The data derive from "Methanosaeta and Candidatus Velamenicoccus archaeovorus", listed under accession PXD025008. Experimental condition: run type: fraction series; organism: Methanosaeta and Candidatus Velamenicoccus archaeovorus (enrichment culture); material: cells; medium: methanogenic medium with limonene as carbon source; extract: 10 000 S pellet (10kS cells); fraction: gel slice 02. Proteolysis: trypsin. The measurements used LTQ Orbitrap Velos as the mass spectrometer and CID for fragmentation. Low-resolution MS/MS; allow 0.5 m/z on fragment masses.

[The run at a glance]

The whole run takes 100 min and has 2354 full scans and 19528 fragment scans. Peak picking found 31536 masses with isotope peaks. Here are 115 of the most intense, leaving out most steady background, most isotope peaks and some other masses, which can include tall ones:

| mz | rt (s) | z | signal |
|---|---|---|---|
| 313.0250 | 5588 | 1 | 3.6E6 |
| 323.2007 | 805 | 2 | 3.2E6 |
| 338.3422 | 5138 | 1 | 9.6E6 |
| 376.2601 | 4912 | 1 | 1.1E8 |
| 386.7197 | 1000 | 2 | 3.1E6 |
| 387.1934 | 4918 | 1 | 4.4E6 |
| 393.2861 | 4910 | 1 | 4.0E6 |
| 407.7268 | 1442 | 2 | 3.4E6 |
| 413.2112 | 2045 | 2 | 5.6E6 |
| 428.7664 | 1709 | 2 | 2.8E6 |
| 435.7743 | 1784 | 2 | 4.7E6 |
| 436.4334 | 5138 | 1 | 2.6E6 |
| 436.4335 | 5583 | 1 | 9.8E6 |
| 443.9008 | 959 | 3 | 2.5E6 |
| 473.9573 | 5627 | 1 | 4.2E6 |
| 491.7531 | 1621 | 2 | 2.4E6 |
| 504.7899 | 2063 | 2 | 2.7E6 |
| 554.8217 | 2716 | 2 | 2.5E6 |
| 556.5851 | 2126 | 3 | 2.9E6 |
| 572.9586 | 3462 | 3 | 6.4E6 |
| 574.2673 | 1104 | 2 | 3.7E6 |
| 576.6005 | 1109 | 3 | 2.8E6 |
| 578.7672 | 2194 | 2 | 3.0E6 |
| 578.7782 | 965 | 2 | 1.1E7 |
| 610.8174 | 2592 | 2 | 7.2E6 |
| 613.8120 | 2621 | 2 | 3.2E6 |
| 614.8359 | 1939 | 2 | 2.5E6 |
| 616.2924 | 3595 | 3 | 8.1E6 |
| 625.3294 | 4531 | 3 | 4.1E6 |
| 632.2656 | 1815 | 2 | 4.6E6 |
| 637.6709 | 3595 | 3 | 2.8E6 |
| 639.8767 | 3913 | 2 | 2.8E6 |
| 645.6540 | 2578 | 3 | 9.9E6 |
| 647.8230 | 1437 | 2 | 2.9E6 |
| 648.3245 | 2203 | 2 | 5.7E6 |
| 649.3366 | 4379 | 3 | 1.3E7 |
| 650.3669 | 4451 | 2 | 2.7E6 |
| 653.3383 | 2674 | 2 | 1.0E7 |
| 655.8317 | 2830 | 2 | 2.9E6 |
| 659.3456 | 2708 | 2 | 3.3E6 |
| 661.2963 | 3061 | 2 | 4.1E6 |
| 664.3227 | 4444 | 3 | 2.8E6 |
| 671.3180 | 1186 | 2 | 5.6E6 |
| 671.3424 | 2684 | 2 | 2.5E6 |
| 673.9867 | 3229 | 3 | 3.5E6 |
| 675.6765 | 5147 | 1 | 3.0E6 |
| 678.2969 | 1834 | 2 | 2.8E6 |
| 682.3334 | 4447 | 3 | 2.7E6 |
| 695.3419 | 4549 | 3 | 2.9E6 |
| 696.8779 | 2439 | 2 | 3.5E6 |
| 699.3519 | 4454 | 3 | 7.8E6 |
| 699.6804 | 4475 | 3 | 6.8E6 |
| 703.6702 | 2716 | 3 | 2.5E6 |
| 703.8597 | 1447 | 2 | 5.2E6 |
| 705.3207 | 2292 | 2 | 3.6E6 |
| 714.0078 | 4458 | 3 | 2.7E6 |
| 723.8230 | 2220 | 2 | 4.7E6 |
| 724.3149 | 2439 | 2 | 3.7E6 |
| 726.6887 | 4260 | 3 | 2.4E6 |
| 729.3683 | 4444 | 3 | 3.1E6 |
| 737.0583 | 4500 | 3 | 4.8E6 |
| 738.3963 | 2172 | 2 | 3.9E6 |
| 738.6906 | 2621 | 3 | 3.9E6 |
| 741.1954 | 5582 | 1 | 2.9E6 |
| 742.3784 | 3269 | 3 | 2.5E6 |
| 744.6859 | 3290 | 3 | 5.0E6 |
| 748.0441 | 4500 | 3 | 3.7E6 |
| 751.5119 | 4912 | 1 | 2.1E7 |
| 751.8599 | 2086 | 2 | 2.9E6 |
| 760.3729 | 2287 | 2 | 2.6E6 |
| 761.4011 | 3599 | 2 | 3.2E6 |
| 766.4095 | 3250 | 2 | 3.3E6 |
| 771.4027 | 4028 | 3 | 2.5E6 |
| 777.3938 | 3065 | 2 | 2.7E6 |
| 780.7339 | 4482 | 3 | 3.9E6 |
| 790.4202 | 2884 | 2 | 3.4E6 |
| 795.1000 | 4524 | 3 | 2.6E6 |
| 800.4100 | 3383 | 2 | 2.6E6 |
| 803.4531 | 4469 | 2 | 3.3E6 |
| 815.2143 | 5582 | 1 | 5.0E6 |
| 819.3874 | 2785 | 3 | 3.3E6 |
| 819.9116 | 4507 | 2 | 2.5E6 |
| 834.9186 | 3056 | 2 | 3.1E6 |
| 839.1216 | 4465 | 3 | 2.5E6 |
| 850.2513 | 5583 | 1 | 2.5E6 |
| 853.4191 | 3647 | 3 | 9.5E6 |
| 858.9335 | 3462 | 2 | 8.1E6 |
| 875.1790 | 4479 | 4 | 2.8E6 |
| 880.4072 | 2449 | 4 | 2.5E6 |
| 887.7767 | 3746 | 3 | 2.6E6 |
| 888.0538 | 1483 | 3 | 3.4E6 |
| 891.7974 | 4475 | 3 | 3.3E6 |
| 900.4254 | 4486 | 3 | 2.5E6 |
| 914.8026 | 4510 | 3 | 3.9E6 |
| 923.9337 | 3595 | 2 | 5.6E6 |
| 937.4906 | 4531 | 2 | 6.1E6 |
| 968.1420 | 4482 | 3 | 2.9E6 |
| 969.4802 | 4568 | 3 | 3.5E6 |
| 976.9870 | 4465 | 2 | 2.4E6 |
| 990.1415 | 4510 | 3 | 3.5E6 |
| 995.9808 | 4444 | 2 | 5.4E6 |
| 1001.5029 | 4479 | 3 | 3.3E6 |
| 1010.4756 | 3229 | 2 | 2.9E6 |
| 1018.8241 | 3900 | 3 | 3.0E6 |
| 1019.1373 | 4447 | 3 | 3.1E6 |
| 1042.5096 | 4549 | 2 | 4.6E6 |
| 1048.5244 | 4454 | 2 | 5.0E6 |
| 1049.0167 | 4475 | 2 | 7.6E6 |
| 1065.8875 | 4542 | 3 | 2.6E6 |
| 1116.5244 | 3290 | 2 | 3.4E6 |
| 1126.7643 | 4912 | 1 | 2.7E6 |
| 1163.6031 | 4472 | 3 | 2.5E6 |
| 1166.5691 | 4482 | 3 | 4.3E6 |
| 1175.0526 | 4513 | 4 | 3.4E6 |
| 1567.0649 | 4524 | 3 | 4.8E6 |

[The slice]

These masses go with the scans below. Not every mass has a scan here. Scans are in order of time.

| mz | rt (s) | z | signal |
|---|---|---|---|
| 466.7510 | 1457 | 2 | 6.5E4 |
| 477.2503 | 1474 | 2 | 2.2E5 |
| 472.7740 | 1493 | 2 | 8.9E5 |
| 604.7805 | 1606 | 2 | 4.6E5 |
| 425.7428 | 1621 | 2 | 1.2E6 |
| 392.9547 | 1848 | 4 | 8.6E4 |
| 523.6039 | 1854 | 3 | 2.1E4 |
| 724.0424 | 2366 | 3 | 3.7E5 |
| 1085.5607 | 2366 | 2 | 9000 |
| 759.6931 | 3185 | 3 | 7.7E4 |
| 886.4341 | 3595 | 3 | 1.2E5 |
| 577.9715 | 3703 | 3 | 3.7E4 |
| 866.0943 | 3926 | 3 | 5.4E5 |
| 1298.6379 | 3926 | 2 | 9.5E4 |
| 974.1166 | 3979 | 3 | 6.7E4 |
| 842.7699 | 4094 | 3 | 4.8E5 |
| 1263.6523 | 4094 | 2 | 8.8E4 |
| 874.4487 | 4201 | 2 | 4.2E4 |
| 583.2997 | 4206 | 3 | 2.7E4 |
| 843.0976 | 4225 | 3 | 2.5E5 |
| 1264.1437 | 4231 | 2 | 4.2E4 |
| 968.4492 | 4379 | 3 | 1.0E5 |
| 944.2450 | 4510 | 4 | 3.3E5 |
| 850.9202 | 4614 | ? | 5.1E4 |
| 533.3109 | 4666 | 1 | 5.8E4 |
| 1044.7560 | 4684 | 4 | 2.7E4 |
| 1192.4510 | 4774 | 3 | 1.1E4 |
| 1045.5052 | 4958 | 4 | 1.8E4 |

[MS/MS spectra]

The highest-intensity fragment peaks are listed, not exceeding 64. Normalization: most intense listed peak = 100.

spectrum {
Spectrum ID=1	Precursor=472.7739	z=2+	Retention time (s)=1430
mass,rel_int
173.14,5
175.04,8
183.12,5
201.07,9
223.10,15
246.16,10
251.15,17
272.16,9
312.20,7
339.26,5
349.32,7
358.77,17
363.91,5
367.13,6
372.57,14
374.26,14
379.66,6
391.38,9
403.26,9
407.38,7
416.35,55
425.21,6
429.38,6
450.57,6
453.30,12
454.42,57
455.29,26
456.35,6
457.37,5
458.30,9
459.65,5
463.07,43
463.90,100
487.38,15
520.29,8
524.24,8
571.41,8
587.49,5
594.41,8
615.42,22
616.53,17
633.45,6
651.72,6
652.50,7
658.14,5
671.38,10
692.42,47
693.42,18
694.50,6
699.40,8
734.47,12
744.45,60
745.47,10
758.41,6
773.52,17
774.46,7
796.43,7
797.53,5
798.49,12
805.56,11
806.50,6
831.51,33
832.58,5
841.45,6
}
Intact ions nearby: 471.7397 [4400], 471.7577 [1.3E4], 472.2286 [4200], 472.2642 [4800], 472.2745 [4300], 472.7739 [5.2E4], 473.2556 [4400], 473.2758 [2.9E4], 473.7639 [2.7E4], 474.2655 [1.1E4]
Peak identities:
y2	246.16
y3	374.26
y4	487.38
y5	615.42
y6	744.45
y7	831.51
y7++	416.35
b2	201.07
b4	458.30
b5	571.41
b6	699.40
b7	798.49
b2-H2O	183.12
b3-H2O	312.20
a2	173.14
a6	671.38
prec-H2O++	463.90
y6 iso1	745.47
y7 iso1	832.58
Peptide matches:
1. LSEQLQVK (99%)

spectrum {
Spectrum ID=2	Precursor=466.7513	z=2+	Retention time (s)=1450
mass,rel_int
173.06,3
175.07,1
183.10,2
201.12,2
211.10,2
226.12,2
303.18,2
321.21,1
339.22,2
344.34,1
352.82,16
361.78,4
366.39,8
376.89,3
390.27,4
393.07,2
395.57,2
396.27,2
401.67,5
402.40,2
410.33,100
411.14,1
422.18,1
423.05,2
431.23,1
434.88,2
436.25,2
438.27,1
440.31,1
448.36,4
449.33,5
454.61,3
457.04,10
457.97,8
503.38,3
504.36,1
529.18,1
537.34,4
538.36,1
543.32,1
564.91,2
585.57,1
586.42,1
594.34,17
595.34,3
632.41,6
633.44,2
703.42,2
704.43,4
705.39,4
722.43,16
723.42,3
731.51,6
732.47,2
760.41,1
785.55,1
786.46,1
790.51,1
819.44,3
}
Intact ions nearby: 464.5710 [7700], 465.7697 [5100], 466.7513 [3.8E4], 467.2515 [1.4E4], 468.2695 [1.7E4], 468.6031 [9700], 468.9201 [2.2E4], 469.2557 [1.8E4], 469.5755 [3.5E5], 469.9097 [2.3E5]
Peak identities:
y3	390.27
y4	537.34
y5	594.34
y6	722.43
y6++	361.78
y7	819.44
y7++	410.33
b2	211.10
b4	396.27
y6-H2O	704.43
y6-NH3	705.39
y6-H2O++	352.82
a2	183.10
y4 iso1	538.36
y5 iso1	595.34
y6 iso1	723.42
Peptide matches:
1. LPQGFSQR (99%)

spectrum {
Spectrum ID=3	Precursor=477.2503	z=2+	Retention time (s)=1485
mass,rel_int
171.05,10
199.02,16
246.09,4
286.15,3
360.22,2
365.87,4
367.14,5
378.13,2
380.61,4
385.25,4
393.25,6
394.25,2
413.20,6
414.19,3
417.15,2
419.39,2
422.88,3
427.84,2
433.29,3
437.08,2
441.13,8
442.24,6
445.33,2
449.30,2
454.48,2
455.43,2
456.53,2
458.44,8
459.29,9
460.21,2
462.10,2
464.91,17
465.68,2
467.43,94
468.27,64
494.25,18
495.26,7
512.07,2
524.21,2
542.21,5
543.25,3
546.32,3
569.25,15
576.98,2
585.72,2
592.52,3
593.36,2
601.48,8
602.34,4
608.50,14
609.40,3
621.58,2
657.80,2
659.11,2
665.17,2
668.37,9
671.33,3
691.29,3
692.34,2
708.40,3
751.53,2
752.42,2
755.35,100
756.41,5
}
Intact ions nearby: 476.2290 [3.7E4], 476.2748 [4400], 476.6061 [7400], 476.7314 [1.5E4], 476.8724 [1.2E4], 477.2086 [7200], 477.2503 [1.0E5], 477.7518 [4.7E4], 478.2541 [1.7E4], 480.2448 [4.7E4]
Peak identities:
y5	569.25
y6	668.37
y7	755.35
b2	199.02
b3	286.15
b4	385.25
y4-H2O	494.25
b4-H2O	367.14
a2	171.05
y7 iso1	756.41
Peptide matches:
1. VVSVGDYSK (99%)

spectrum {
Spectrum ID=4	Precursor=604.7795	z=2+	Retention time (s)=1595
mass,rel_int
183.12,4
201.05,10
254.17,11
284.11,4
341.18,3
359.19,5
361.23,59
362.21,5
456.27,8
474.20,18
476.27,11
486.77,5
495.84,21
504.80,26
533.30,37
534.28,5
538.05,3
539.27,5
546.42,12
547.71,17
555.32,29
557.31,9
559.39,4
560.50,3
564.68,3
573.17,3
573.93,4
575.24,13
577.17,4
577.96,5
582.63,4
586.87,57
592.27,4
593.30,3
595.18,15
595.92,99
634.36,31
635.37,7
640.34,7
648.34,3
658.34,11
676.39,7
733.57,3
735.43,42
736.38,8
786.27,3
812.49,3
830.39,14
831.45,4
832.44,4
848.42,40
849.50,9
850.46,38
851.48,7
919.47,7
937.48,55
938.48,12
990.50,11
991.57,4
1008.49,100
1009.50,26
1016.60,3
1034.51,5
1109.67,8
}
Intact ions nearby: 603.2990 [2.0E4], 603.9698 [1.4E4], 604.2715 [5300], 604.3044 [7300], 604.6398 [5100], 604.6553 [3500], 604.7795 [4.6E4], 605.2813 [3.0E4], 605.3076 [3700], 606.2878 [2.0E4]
Peak identities:
y2	361.23
y3	476.27
y4	533.30
y5	634.36
y6	735.43
y7	850.46
y8	937.48
y9	1008.49
y9++	504.80
y10	1109.67
y10++	555.32
b2	201.05
b5	474.20
b6	575.24
b7	676.39
b9	848.42
b10	1034.51
y8-H2O	919.47
y9-H2O	990.50
y9-H2O++	495.84
y10-H2O++	546.42
b2-H2O	183.12
b3-H2O	254.17
b4-H2O	341.18
b5-H2O	456.27
b6-H2O	557.31
b7-H2O	658.34
b9-H2O	830.39
b10-H2O	1016.60
a7	648.34
prec-H2O++	595.92
y2 iso1	362.21
y4 iso1	534.28
y5 iso1	635.37
y6 iso1	736.38
b9-H2O iso1	831.45
b9 iso1	849.50
y7 iso1	851.48
y8 iso1	938.48
y9-H2O iso1	991.57
y9 iso1	1009.50
Peptide matches:
1. VTASDTTGDWR (99%)

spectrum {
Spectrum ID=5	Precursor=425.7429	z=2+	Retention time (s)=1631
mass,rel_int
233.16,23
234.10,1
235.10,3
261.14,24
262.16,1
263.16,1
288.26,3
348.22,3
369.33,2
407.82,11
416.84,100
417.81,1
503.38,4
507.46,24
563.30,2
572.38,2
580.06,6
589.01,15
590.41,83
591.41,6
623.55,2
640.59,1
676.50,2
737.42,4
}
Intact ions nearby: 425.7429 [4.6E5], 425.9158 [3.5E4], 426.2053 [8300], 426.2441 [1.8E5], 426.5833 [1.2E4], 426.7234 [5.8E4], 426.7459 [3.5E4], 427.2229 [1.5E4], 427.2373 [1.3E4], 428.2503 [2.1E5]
Peak identities:
y2	288.26
y4	503.38
y5	590.41
y6	737.42
b2	261.14
b3	348.22
b5	563.30
b6	676.50
y5-H2O	572.38
a2	233.16
prec-H2O++	416.84
y5 iso1	591.41
Peptide matches:
1. LFSSQIR (98%)

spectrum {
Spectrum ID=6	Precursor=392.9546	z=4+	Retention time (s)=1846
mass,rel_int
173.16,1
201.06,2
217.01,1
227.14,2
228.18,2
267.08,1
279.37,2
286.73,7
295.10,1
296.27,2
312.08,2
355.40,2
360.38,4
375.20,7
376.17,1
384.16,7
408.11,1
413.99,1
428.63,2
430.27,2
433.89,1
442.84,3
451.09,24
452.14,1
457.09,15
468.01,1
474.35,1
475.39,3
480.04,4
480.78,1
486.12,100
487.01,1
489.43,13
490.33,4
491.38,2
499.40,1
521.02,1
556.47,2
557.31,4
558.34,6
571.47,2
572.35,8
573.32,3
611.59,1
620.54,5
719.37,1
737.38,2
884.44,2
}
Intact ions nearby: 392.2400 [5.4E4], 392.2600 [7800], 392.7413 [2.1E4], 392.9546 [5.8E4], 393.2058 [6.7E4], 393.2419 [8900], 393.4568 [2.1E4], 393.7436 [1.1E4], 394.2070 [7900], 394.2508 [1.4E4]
Peak identities:
y3	475.39
y4	572.35
y4++	286.73
y9++	556.47
y12+++	486.12
b2	201.06
y11-H2O+++	451.09
y11+++ or y3-H2O	457.09
y4 iso1	573.32
Peptide matches:
1. ISEQAHAIFPYHR (99%)

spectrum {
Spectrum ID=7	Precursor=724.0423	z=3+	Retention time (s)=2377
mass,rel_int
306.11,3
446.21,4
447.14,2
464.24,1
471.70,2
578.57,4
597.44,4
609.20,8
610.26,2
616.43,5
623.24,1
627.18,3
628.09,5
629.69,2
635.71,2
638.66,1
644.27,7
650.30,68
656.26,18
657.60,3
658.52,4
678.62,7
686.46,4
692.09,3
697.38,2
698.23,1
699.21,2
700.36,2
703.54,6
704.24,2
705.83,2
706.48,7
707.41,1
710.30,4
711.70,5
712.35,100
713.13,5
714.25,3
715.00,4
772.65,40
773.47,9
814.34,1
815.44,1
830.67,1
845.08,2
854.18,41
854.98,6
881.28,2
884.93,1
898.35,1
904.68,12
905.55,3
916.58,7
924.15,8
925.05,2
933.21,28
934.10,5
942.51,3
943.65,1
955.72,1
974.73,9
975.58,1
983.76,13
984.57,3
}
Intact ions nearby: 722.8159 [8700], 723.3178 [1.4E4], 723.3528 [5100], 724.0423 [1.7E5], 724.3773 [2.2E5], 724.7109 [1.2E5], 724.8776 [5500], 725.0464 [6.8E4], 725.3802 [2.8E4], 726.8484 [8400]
Peak identities:
y6	686.46
y9	942.51
y11++	578.57
y12++	628.09
y15++	772.65
y16++	854.18
y17++	904.68
y18++	933.21
y19++	983.76
y19+++	656.26
b3	306.11
b6	627.18
b9	916.58
y18-H2O++	924.15
y19-H2O++	974.73
b5-H2O	446.21
b6-H2O	609.20
b7-H2O	710.30
b6-H2O iso1	610.26
y9 iso1	943.65
Peptide matches:
1. GFTGTYTSTVNVGAKPEAITR (99%)

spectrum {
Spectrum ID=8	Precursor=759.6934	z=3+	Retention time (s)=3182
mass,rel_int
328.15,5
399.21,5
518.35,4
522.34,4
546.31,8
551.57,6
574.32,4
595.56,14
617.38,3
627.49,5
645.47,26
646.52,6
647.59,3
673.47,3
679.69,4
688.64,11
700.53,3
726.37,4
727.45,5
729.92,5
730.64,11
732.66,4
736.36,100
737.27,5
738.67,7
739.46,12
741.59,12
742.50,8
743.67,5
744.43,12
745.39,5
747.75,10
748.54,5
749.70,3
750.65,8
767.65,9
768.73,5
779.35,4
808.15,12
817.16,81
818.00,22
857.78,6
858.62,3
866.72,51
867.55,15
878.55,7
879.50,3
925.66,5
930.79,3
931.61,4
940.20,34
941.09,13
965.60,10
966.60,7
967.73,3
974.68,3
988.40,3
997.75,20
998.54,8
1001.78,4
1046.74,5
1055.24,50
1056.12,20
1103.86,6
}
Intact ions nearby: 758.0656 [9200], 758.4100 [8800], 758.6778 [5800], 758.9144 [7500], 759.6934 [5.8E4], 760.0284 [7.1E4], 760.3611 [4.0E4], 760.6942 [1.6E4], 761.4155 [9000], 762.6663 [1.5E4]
Peak identities:
y4	522.34
y6	779.35
y8	965.60
y10++	595.56
y12++	688.64
y14++	767.65
y15++	817.16
y16++	866.72
y17++	940.20
y18++	997.75
y19++	1055.24
y20+++	736.36
b4	399.21
b5	546.31
b6	645.47
b7	744.43
b14++	700.53
b19++	1001.78
y15-H2O++	808.15
b6 iso1	646.52
b7 iso1	745.39
y8 iso1	966.60
Peptide matches:
1. APDDFVVGTGESHSVQEFVEK (99%)

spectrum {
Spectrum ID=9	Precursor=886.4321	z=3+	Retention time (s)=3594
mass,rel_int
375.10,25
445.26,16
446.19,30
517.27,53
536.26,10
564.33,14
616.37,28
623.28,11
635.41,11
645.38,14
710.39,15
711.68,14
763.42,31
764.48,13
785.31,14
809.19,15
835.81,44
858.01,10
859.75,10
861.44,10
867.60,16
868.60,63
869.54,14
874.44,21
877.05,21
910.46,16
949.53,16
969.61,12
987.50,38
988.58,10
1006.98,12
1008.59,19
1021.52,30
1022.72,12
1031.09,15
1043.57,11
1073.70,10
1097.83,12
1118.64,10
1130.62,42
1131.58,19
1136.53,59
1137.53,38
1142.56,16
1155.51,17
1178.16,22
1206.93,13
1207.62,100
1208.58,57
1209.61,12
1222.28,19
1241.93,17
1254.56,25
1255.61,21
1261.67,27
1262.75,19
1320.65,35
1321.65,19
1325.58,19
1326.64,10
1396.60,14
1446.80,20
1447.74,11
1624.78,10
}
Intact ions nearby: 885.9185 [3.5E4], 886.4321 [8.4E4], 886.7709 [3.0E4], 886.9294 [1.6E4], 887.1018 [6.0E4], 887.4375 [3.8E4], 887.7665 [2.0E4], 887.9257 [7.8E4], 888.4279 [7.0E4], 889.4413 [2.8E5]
Peak identities:
y5	445.26
y7	645.38
y14++	711.68
y15++	785.31
y16++	835.81
y18++	949.53
y19++	1031.09
y23++	1222.28
b9	987.50
b18++	1006.98
b21++	1142.56
b22++	1178.16
b23++	1206.93
b9-H2O	969.61
b9 iso1	988.58
Peptide matches:
1. LTPLTAYQVTFNDESGQM[Oxidation]SIAAGAR (90%)

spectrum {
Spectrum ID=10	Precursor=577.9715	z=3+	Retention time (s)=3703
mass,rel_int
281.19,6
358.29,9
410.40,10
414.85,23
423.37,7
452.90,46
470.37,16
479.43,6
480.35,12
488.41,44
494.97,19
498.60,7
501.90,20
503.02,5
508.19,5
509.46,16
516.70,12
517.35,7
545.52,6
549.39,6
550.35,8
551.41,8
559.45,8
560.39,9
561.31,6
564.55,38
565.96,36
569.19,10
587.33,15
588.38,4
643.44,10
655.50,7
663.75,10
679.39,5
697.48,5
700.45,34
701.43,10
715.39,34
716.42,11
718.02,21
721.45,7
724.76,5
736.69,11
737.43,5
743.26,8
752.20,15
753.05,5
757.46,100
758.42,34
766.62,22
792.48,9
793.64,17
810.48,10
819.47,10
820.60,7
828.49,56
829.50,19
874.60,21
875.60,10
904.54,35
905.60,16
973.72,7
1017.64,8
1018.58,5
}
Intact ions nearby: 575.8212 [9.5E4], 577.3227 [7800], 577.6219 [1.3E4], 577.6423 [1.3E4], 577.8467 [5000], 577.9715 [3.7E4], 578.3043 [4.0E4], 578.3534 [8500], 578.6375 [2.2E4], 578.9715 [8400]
Peak identities:
y3	423.37
y4	480.35
y5	643.44
y6	700.45
y7	757.46
y8	904.54
y8++	452.90
y9	1017.64
y9++	509.46
y14++	766.62
b6	587.33
b7	715.39
b8	828.49
b8++	414.85
b10++	516.70
b11++	545.52
b13++	655.50
b15++	793.64
b5-H2O	470.37
b7-H2O	697.48
b8-H2O	810.48
b9-H2O++	479.43
b9++ or b5	488.41
b6 iso1	588.38
y6 iso1	701.43
b7 iso1	716.42
y7 iso1	758.42
b8 iso1	829.50
y8 iso1	905.60
y9 iso1	1018.58
Peptide matches:
1. VTTDAVQIFGGYGYIK (99%)

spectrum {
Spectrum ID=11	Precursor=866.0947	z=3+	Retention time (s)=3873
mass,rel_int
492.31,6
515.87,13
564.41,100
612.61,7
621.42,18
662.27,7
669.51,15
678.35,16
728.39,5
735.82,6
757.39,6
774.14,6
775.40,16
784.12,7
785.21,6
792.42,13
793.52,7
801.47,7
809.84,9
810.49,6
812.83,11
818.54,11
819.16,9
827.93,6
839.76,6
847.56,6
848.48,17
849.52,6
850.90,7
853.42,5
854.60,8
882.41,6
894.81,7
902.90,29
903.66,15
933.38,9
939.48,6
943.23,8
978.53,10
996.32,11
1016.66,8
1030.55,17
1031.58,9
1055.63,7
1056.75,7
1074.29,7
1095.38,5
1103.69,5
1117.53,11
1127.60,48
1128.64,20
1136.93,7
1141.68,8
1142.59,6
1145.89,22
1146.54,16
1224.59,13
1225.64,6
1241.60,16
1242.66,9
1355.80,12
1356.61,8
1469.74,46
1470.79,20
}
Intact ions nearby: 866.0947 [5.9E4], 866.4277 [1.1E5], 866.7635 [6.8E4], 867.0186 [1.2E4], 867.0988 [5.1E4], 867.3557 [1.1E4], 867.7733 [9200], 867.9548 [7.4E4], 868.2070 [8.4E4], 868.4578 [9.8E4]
Peak identities:
y6	662.27
y9	933.38
y10	1030.55
y10++	515.87
y11	1127.60
y11++	564.41
y12	1241.60
y12++	621.42
y14++	728.39
y15++	809.84
y16++	902.90
y18++	996.32
y20++	1103.69
b4	492.31
b7	792.42
b8	978.53
b9	1141.68
b11	1355.80
b12	1469.74
b13++	784.12
b11-H2O++ or y13-NH3++	669.51
b10-H2O or y12-NH3	1224.59
b7 iso1	793.52
y10 iso1	1031.58
y11 iso1	1128.64
b9 iso1	1142.59
b11 iso1	1356.61
b12 iso1	1470.79
Peptide matches:
1. YNITNSVWYTLNPPPSSVTTDAR (99%)

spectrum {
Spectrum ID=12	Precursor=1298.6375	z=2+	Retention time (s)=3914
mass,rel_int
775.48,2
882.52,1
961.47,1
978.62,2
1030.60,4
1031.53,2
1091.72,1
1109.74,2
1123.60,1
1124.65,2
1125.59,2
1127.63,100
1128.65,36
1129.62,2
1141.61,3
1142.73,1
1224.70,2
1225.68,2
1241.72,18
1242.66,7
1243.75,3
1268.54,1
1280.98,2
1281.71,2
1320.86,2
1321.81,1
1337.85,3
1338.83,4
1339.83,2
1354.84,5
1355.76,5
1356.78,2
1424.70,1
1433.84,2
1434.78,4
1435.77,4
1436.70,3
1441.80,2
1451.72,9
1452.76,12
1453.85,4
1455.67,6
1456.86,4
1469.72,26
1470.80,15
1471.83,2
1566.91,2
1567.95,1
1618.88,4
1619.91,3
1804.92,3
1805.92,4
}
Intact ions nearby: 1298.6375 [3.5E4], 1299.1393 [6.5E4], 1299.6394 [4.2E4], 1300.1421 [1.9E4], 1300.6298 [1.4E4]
Same neutral mass as scan 11, in a different charge state. Shared peaks include that scan's b8, b9, b11, b12, y10, y11 and y12.
Peak identities:
y10	1030.60
y11	1127.63
y12	1241.72
y13	1354.84
y14	1455.67
y15	1618.88
y16	1804.92
b8	978.62
b9	1141.61
b10	1242.66
b11	1355.76
b12	1469.72
b7-NH3	775.48
b8-NH3	961.47
b9-H2O	1123.60
b9-NH3	1124.65
b11-NH3	1338.83
b12-H2O	1451.72
b12-NH3	1452.76
y10 iso1	1031.53
b9-NH3 iso1	1125.59
y11 iso1	1128.65
b9 iso1	1142.73
b10 iso1	1243.75
b11-NH3 iso1	1339.83
b11 iso1	1356.78
b12-NH3 iso1	1453.85
y14 iso1	1456.86
b12 iso1	1470.80
y15 iso1	1619.91
y16 iso1	1805.92
Peptide matches:
1. YNITNSVWYTLNPPPSSVTTDAR (90%)

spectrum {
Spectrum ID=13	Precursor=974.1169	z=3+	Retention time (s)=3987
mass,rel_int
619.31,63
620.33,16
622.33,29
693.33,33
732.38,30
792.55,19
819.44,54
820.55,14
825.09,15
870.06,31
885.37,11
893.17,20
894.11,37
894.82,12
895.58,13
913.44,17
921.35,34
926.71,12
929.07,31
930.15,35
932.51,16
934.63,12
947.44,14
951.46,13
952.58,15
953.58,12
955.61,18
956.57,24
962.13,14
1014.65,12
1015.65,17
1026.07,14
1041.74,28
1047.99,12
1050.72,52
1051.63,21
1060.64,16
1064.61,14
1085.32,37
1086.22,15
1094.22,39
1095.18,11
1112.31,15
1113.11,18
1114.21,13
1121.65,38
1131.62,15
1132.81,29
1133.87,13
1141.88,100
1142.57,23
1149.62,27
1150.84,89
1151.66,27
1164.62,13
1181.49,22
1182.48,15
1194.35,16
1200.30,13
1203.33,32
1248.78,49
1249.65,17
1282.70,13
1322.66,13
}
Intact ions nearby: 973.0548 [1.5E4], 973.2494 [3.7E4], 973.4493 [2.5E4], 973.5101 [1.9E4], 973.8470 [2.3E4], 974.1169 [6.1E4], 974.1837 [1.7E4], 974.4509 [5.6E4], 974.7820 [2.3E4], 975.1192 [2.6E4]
Peak identities:
y5	622.33
y6	693.33
y7	792.55
y8	921.35
y15++	819.44
y16++	870.06
y17++	926.71
y19++	1047.99
y20++	1121.65
y21++	1203.33
b10	1181.49
b11	1282.70
b19++	1064.61
b22++	1200.30
y10 or b21++	1149.62
b10 iso1	1182.48
Peptide matches:
1. ASENLYFQDITTGSENDIEVATQM[Oxidation]AR isolated at M+1 (90%)

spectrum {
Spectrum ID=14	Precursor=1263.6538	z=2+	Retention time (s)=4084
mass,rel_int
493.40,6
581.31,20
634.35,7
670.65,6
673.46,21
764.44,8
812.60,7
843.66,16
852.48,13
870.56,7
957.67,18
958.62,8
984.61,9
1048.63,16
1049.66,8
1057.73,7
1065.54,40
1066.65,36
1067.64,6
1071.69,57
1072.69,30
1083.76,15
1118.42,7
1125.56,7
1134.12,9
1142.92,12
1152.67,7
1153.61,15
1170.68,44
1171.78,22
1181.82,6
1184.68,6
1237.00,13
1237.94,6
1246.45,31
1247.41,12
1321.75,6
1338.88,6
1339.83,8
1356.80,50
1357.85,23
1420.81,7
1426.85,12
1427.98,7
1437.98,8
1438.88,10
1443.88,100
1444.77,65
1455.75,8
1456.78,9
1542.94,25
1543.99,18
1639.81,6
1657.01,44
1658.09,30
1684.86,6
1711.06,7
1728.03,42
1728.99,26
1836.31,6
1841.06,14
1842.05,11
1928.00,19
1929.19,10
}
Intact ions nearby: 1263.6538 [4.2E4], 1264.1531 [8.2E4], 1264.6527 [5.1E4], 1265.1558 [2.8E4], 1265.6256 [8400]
Peak identities:
y6	673.46
y8	843.66
y9	957.67
y10	1071.69
y12	1356.80
y13	1443.88
y14	1542.94
y15	1657.01
y16	1728.03
y17	1841.06
y18	1928.00
y22++	1142.92
b9	870.56
b10	984.61
b11	1083.76
b14	1455.75
y13-NH3	1426.85
y16-NH3	1711.06
b6-H2O	581.31
b9-H2O	852.48
b11-H2O	1065.54
b12-NH3	1153.61
b14-NH3	1438.88
b12 or y11	1170.68
y12-NH3 or b13-NH3	1339.83
y9 iso1	958.62
y10 iso1	1072.69
y12 iso1	1357.85
y13-NH3 iso1	1427.98
y13 iso1	1444.77
y14 iso1	1543.99
y15 iso1	1658.09
y16 iso1	1728.99
y17 iso1	1842.05
y18 iso1	1929.19
Peptide matches:
1. EIGNNASLANVSWVNNGLGQIDIK (99%)

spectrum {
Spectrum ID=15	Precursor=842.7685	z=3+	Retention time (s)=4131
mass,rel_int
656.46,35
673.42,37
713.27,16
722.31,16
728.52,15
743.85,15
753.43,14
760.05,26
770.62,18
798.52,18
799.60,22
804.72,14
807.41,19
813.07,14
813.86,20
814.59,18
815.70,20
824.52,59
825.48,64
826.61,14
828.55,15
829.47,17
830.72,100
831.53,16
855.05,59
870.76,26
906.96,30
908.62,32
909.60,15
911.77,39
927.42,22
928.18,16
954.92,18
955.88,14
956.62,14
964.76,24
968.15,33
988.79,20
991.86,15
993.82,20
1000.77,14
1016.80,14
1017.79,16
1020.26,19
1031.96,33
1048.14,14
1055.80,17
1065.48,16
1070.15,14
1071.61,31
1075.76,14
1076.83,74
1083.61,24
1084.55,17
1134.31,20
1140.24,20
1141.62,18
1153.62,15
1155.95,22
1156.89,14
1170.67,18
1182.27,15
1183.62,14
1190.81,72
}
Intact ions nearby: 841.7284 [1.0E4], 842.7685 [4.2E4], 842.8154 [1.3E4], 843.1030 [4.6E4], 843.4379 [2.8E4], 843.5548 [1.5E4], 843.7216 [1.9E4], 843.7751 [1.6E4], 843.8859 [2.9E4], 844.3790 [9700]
The same neutral mass as scan 14, in a different charge state. The peaks in common include that scan's b11, y6 and y10.
Peak identities:
y6	673.42
y10	1071.61
y18++	964.76
b11	1083.61
b14++	728.52
b20++	1020.26
b21++	1076.83
b23++	1190.81
y11 or b12	1170.67
b11 iso1	1084.55
Peptide matches:
1. EIGNNASLANVSWVNNGLGQIDIK (90%)

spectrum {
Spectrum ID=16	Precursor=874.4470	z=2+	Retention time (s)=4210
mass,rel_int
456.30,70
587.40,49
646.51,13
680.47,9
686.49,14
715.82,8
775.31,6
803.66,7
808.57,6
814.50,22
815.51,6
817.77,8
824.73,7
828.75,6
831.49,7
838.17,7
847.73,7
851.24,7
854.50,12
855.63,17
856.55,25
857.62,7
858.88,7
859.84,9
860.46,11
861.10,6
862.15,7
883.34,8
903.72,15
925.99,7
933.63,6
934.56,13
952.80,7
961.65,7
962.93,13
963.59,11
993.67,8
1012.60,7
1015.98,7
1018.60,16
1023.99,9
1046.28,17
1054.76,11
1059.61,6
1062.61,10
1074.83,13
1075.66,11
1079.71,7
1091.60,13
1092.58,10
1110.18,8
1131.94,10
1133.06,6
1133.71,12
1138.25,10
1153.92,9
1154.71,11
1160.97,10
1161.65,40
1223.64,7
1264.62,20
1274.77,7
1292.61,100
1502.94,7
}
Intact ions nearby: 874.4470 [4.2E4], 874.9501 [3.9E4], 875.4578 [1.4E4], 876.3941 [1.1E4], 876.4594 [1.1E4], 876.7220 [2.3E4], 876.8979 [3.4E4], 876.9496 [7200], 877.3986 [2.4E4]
Peak identities:
y4	456.30
y5	587.40
y6	686.49
y7	814.50
y8	961.65
y9	1018.60
y10	1133.71
y11	1264.62
b9	934.56
b10	1062.61
b11	1161.65
b12	1292.61
b14	1502.94
b12-H2O	1274.77
y7 iso1	815.51
Peptide matches:
1. ALEAVMDGFQVMPIAR (99%)

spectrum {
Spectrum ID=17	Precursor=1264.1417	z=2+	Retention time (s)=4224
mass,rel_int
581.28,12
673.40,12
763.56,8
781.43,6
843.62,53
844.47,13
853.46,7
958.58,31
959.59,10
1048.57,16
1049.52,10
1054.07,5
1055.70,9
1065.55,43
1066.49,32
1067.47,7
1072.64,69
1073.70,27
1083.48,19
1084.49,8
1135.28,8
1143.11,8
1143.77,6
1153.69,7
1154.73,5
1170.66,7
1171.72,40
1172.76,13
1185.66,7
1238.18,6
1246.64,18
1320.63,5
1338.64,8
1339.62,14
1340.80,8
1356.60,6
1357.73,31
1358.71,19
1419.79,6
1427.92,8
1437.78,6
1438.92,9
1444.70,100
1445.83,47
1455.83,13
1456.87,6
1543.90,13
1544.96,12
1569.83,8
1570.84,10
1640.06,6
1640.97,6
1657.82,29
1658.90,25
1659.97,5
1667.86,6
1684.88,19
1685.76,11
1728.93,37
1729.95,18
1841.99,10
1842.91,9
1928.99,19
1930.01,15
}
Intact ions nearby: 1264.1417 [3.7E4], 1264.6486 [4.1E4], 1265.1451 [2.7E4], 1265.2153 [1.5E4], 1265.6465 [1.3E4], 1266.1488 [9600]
Relative to scan 14, this peptide measures about 0.98 Da heavier. Recurring here: that scan's b11, b14, y6, y8 and y22++.
Peak identities:
y6	673.40
y8	843.62
y9	958.58
y10	1072.64
y11	1171.72
y12	1357.73
y13	1444.70
y14	1543.90
y15	1657.82
y16	1728.93
y17	1841.99
y18	1928.99
y22++	1143.11
b11	1083.48
b12	1170.66
b13	1356.60
b14	1455.83
b15	1569.83
b16	1684.88
y14-H2O++	763.56
y15-H2O	1640.06
y15-NH3	1640.97
y20-H2O++	1048.57
b6-H2O	581.28
b8-H2O	781.43
b9-NH3	853.46
b11-H2O	1065.55
b13-H2O	1338.64
b14-H2O	1437.78
b16-NH3	1667.86
a11 or y10-NH3	1055.70
b13-NH3 or y12-H2O	1339.62
y8 iso1	844.47
y9 iso1	959.59
b11-H2O iso1	1066.49
y10 iso1	1073.70
b11 iso1	1084.49
y11 iso1	1172.76
y12 iso1	1358.71
y13 iso1	1445.83
b14 iso1	1456.87
y14 iso1	1544.96
y15 iso1	1658.90
b16 iso1	1685.76
y16 iso1	1729.95
y17 iso1	1842.91
y18 iso1	1930.01
Peptide matches:
1. EIGNNASLANVSWVNN[Deamidated]GLGQIDIK (98%)

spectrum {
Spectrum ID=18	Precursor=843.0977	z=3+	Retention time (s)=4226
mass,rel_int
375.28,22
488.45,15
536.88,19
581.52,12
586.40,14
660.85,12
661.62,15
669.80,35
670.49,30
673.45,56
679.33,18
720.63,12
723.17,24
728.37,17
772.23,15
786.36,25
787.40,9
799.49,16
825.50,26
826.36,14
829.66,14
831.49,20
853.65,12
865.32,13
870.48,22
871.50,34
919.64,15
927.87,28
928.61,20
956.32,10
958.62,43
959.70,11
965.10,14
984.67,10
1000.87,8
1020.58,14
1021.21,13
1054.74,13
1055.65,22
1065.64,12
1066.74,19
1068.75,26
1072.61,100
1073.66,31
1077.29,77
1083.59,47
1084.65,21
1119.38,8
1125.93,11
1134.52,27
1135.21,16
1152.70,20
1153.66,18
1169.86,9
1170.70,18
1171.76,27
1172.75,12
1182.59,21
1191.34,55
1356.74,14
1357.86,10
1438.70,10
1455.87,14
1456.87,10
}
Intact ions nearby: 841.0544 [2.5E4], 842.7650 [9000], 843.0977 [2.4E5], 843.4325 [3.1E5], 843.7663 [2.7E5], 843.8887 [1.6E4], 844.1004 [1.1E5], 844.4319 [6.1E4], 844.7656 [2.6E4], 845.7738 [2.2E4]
Same neutral mass as scan 17, in a different charge state and at about the same time. The peaks in common include that scan's b11, b12, b13, b14, y6, y9, y10 and y11.
Peak identities:
y3	375.28
y4	488.45
y6	673.45
y9	958.62
y10	1072.61
y10++	536.88
y11	1171.76
y13++	723.17
y15++	829.66
y16++	865.32
y18++	965.10
y19++	1000.87
b8	799.49
b9	870.48
b11	1083.59
b12	1170.70
b13	1356.74
b14	1455.87
b14++	728.37
b17++	871.50
b20++	1020.58
b21++	1077.29
b23++	1191.34
y8-H2O	825.50
b11-H2O	1065.64
b13-H2O++	669.80
a11 or y10-NH3	1055.65
y8-H2O iso1	826.36
y9 iso1	959.70
y10 iso1	1073.66
b11 iso1	1084.65
y11 iso1	1172.75
b13 iso1	1357.86
b14 iso1	1456.87
Peptide matches:
1. EIGNNASLANVSWVNN[Deamidated]GLGQIDIK (95%)

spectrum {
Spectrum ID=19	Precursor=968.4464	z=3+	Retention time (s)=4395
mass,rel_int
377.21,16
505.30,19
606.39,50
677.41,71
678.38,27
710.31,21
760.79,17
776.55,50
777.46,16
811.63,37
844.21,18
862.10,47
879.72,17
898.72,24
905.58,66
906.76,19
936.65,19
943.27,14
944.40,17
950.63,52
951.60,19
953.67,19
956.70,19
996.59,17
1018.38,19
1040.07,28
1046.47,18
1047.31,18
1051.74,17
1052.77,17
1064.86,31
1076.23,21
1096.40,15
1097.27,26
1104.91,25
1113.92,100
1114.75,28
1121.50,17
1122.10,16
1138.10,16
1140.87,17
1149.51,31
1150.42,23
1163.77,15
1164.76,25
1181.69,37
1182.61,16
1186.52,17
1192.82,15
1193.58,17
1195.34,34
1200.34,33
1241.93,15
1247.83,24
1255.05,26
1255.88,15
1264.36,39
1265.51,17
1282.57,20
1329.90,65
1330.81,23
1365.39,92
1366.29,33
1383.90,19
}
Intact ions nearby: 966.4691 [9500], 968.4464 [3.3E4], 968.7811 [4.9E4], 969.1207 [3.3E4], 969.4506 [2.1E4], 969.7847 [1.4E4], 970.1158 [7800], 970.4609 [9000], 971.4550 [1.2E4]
Peak identities:
y3	377.21
y4	505.30
y5	606.39
y6	677.41
y7	776.55
y8	905.58
y11	1247.83
y15++	811.63
y16++	862.10
y19++	1040.07
y21++	1195.34
b8	953.67
b10	1181.69
b11	1282.57
b12	1383.90
b19++	1064.86
b21++	1149.51
b22++	1200.34
b23++	1264.36
b24++	1329.90
b25++	1365.39
b21-H2O++	1140.87
y20++ or b20++	1113.92
y7 iso1	777.46
y8 iso1	906.76
b10 iso1	1182.61
Peptide matches:
1. ASENLYFQDITTGSENDIEVATQMAR (99%)

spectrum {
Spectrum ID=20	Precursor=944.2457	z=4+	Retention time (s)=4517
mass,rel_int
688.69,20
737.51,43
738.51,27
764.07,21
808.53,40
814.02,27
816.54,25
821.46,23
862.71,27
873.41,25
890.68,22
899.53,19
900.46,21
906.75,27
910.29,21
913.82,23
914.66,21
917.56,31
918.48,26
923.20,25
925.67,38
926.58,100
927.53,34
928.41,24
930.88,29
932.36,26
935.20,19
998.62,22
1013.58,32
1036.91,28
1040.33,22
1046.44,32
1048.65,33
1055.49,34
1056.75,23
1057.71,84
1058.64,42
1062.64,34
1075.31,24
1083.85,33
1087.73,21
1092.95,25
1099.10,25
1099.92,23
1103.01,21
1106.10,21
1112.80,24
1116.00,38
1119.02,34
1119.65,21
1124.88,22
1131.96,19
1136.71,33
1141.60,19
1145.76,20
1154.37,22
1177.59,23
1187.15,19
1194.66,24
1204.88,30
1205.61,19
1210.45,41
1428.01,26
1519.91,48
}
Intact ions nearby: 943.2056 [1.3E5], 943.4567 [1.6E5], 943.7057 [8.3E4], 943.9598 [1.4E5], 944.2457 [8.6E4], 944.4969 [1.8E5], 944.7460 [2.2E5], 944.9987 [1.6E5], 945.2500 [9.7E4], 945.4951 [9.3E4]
Peak identities:
y6	737.51
y7	808.53
y11	1194.66
y20++	925.67
y22++	1046.44
b8	816.54
b9	917.56
b17++	906.75
b19++	998.62
b20++	1055.49
b21++	1083.85
b9-H2O	899.53
y6 iso1	738.51
Peptide matches:
1. VTDKGSDLTPTLIDQVQIAIGGTGGAAASDIAWAGLYK (90%)

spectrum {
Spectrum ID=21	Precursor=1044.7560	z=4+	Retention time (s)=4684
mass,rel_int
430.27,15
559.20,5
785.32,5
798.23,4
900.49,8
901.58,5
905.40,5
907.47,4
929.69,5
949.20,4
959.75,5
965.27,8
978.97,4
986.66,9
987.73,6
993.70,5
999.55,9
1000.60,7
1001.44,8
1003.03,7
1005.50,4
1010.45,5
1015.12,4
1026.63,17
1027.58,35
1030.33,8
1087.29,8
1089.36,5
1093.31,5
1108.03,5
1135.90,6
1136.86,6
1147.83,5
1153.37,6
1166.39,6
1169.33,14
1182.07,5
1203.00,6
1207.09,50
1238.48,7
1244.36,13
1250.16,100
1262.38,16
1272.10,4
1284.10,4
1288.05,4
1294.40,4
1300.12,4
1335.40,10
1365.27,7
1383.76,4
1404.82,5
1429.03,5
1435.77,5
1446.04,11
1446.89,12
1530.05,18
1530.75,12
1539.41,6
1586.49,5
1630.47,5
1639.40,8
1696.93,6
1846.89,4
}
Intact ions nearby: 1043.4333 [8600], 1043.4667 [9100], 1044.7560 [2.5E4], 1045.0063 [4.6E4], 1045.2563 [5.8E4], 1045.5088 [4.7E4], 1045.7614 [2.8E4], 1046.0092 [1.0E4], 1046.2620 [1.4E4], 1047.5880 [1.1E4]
Peak identities: no assignments
Peptide matches: none found

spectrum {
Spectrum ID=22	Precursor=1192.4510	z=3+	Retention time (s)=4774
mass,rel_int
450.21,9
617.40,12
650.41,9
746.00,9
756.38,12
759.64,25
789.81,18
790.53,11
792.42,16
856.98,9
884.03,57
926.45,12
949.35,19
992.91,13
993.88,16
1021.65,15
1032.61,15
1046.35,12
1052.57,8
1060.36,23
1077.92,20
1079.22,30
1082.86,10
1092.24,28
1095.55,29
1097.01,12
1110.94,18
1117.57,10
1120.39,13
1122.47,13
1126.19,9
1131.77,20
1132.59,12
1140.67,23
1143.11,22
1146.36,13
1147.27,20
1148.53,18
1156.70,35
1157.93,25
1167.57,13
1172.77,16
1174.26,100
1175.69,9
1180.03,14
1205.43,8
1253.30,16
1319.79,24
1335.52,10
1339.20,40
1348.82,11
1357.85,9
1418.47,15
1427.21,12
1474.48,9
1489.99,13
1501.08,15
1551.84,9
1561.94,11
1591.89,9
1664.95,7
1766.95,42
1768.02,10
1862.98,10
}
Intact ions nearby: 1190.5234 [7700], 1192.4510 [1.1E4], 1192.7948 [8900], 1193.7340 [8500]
Peak identities: no assignments
Peptide matches: no reliable match

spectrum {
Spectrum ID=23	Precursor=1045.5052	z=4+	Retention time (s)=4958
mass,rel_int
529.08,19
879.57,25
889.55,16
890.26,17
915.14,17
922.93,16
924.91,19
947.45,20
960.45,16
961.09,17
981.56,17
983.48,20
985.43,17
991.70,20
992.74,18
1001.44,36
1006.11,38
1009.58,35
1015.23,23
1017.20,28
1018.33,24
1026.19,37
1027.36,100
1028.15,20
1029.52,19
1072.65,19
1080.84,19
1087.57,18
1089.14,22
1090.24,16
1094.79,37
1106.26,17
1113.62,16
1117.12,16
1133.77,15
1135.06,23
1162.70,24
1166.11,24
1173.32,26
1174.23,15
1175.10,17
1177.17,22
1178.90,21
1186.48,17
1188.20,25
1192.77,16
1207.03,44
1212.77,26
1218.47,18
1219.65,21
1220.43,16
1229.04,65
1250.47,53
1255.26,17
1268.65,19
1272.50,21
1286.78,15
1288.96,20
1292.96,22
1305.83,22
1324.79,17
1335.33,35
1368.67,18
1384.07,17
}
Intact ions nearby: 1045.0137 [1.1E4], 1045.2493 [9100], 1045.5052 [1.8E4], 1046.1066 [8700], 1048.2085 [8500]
Peak identities: no assignments
Peptide matches: not identified

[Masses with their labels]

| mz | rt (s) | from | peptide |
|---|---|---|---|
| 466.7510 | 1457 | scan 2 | LPQGFSQR |
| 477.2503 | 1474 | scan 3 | VVSVGDYSK |
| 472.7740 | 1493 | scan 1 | LSEQLQVK |
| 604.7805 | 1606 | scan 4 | VTASDTTGDWR |
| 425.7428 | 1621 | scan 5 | LFSSQIR |
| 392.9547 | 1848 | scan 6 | ISEQAHAIFPYHR |
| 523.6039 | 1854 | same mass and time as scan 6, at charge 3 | ISEQAHAIFPYHR |
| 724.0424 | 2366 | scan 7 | GFTGTYTSTVNVGAKPEAITR |
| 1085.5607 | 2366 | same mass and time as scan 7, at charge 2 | GFTGTYTSTVNVGAKPEAITR |
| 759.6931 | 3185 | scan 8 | APDDFVVGTGESHSVQEFVEK |
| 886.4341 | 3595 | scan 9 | LTPLTAYQVTFNDESGQM[Oxidation]SIAAGAR |
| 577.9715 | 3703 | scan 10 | VTTDAVQIFGGYGYIK |
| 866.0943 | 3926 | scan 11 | YNITNSVWYTLNPPPSSVTTDAR |
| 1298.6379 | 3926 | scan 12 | YNITNSVWYTLNPPPSSVTTDAR |
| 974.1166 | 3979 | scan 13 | ASENLYFQDITTGSENDIEVATQM[Oxidation]AR isolated at M+1 |
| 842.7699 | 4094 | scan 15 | EIGNNASLANVSWVNNGLGQIDIK |
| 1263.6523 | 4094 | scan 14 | EIGNNASLANVSWVNNGLGQIDIK |
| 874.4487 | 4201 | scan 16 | ALEAVMDGFQVMPIAR |
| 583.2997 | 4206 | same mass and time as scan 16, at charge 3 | ALEAVMDGFQVMPIAR |
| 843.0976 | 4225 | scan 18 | EIGNNASLANVSWVNN[Deamidated]GLGQIDIK |
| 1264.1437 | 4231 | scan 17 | EIGNNASLANVSWVNN[Deamidated]GLGQIDIK |
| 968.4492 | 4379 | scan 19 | ASENLYFQDITTGSENDIEVATQMAR |
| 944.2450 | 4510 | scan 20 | VTDKGSDLTPTLIDQVQIAIGGTGGAAASDIAWAGLYK |
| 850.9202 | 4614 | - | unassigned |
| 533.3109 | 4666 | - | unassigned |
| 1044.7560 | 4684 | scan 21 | unassigned |
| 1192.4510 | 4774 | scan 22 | unassigned |
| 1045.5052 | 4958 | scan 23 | unassigned |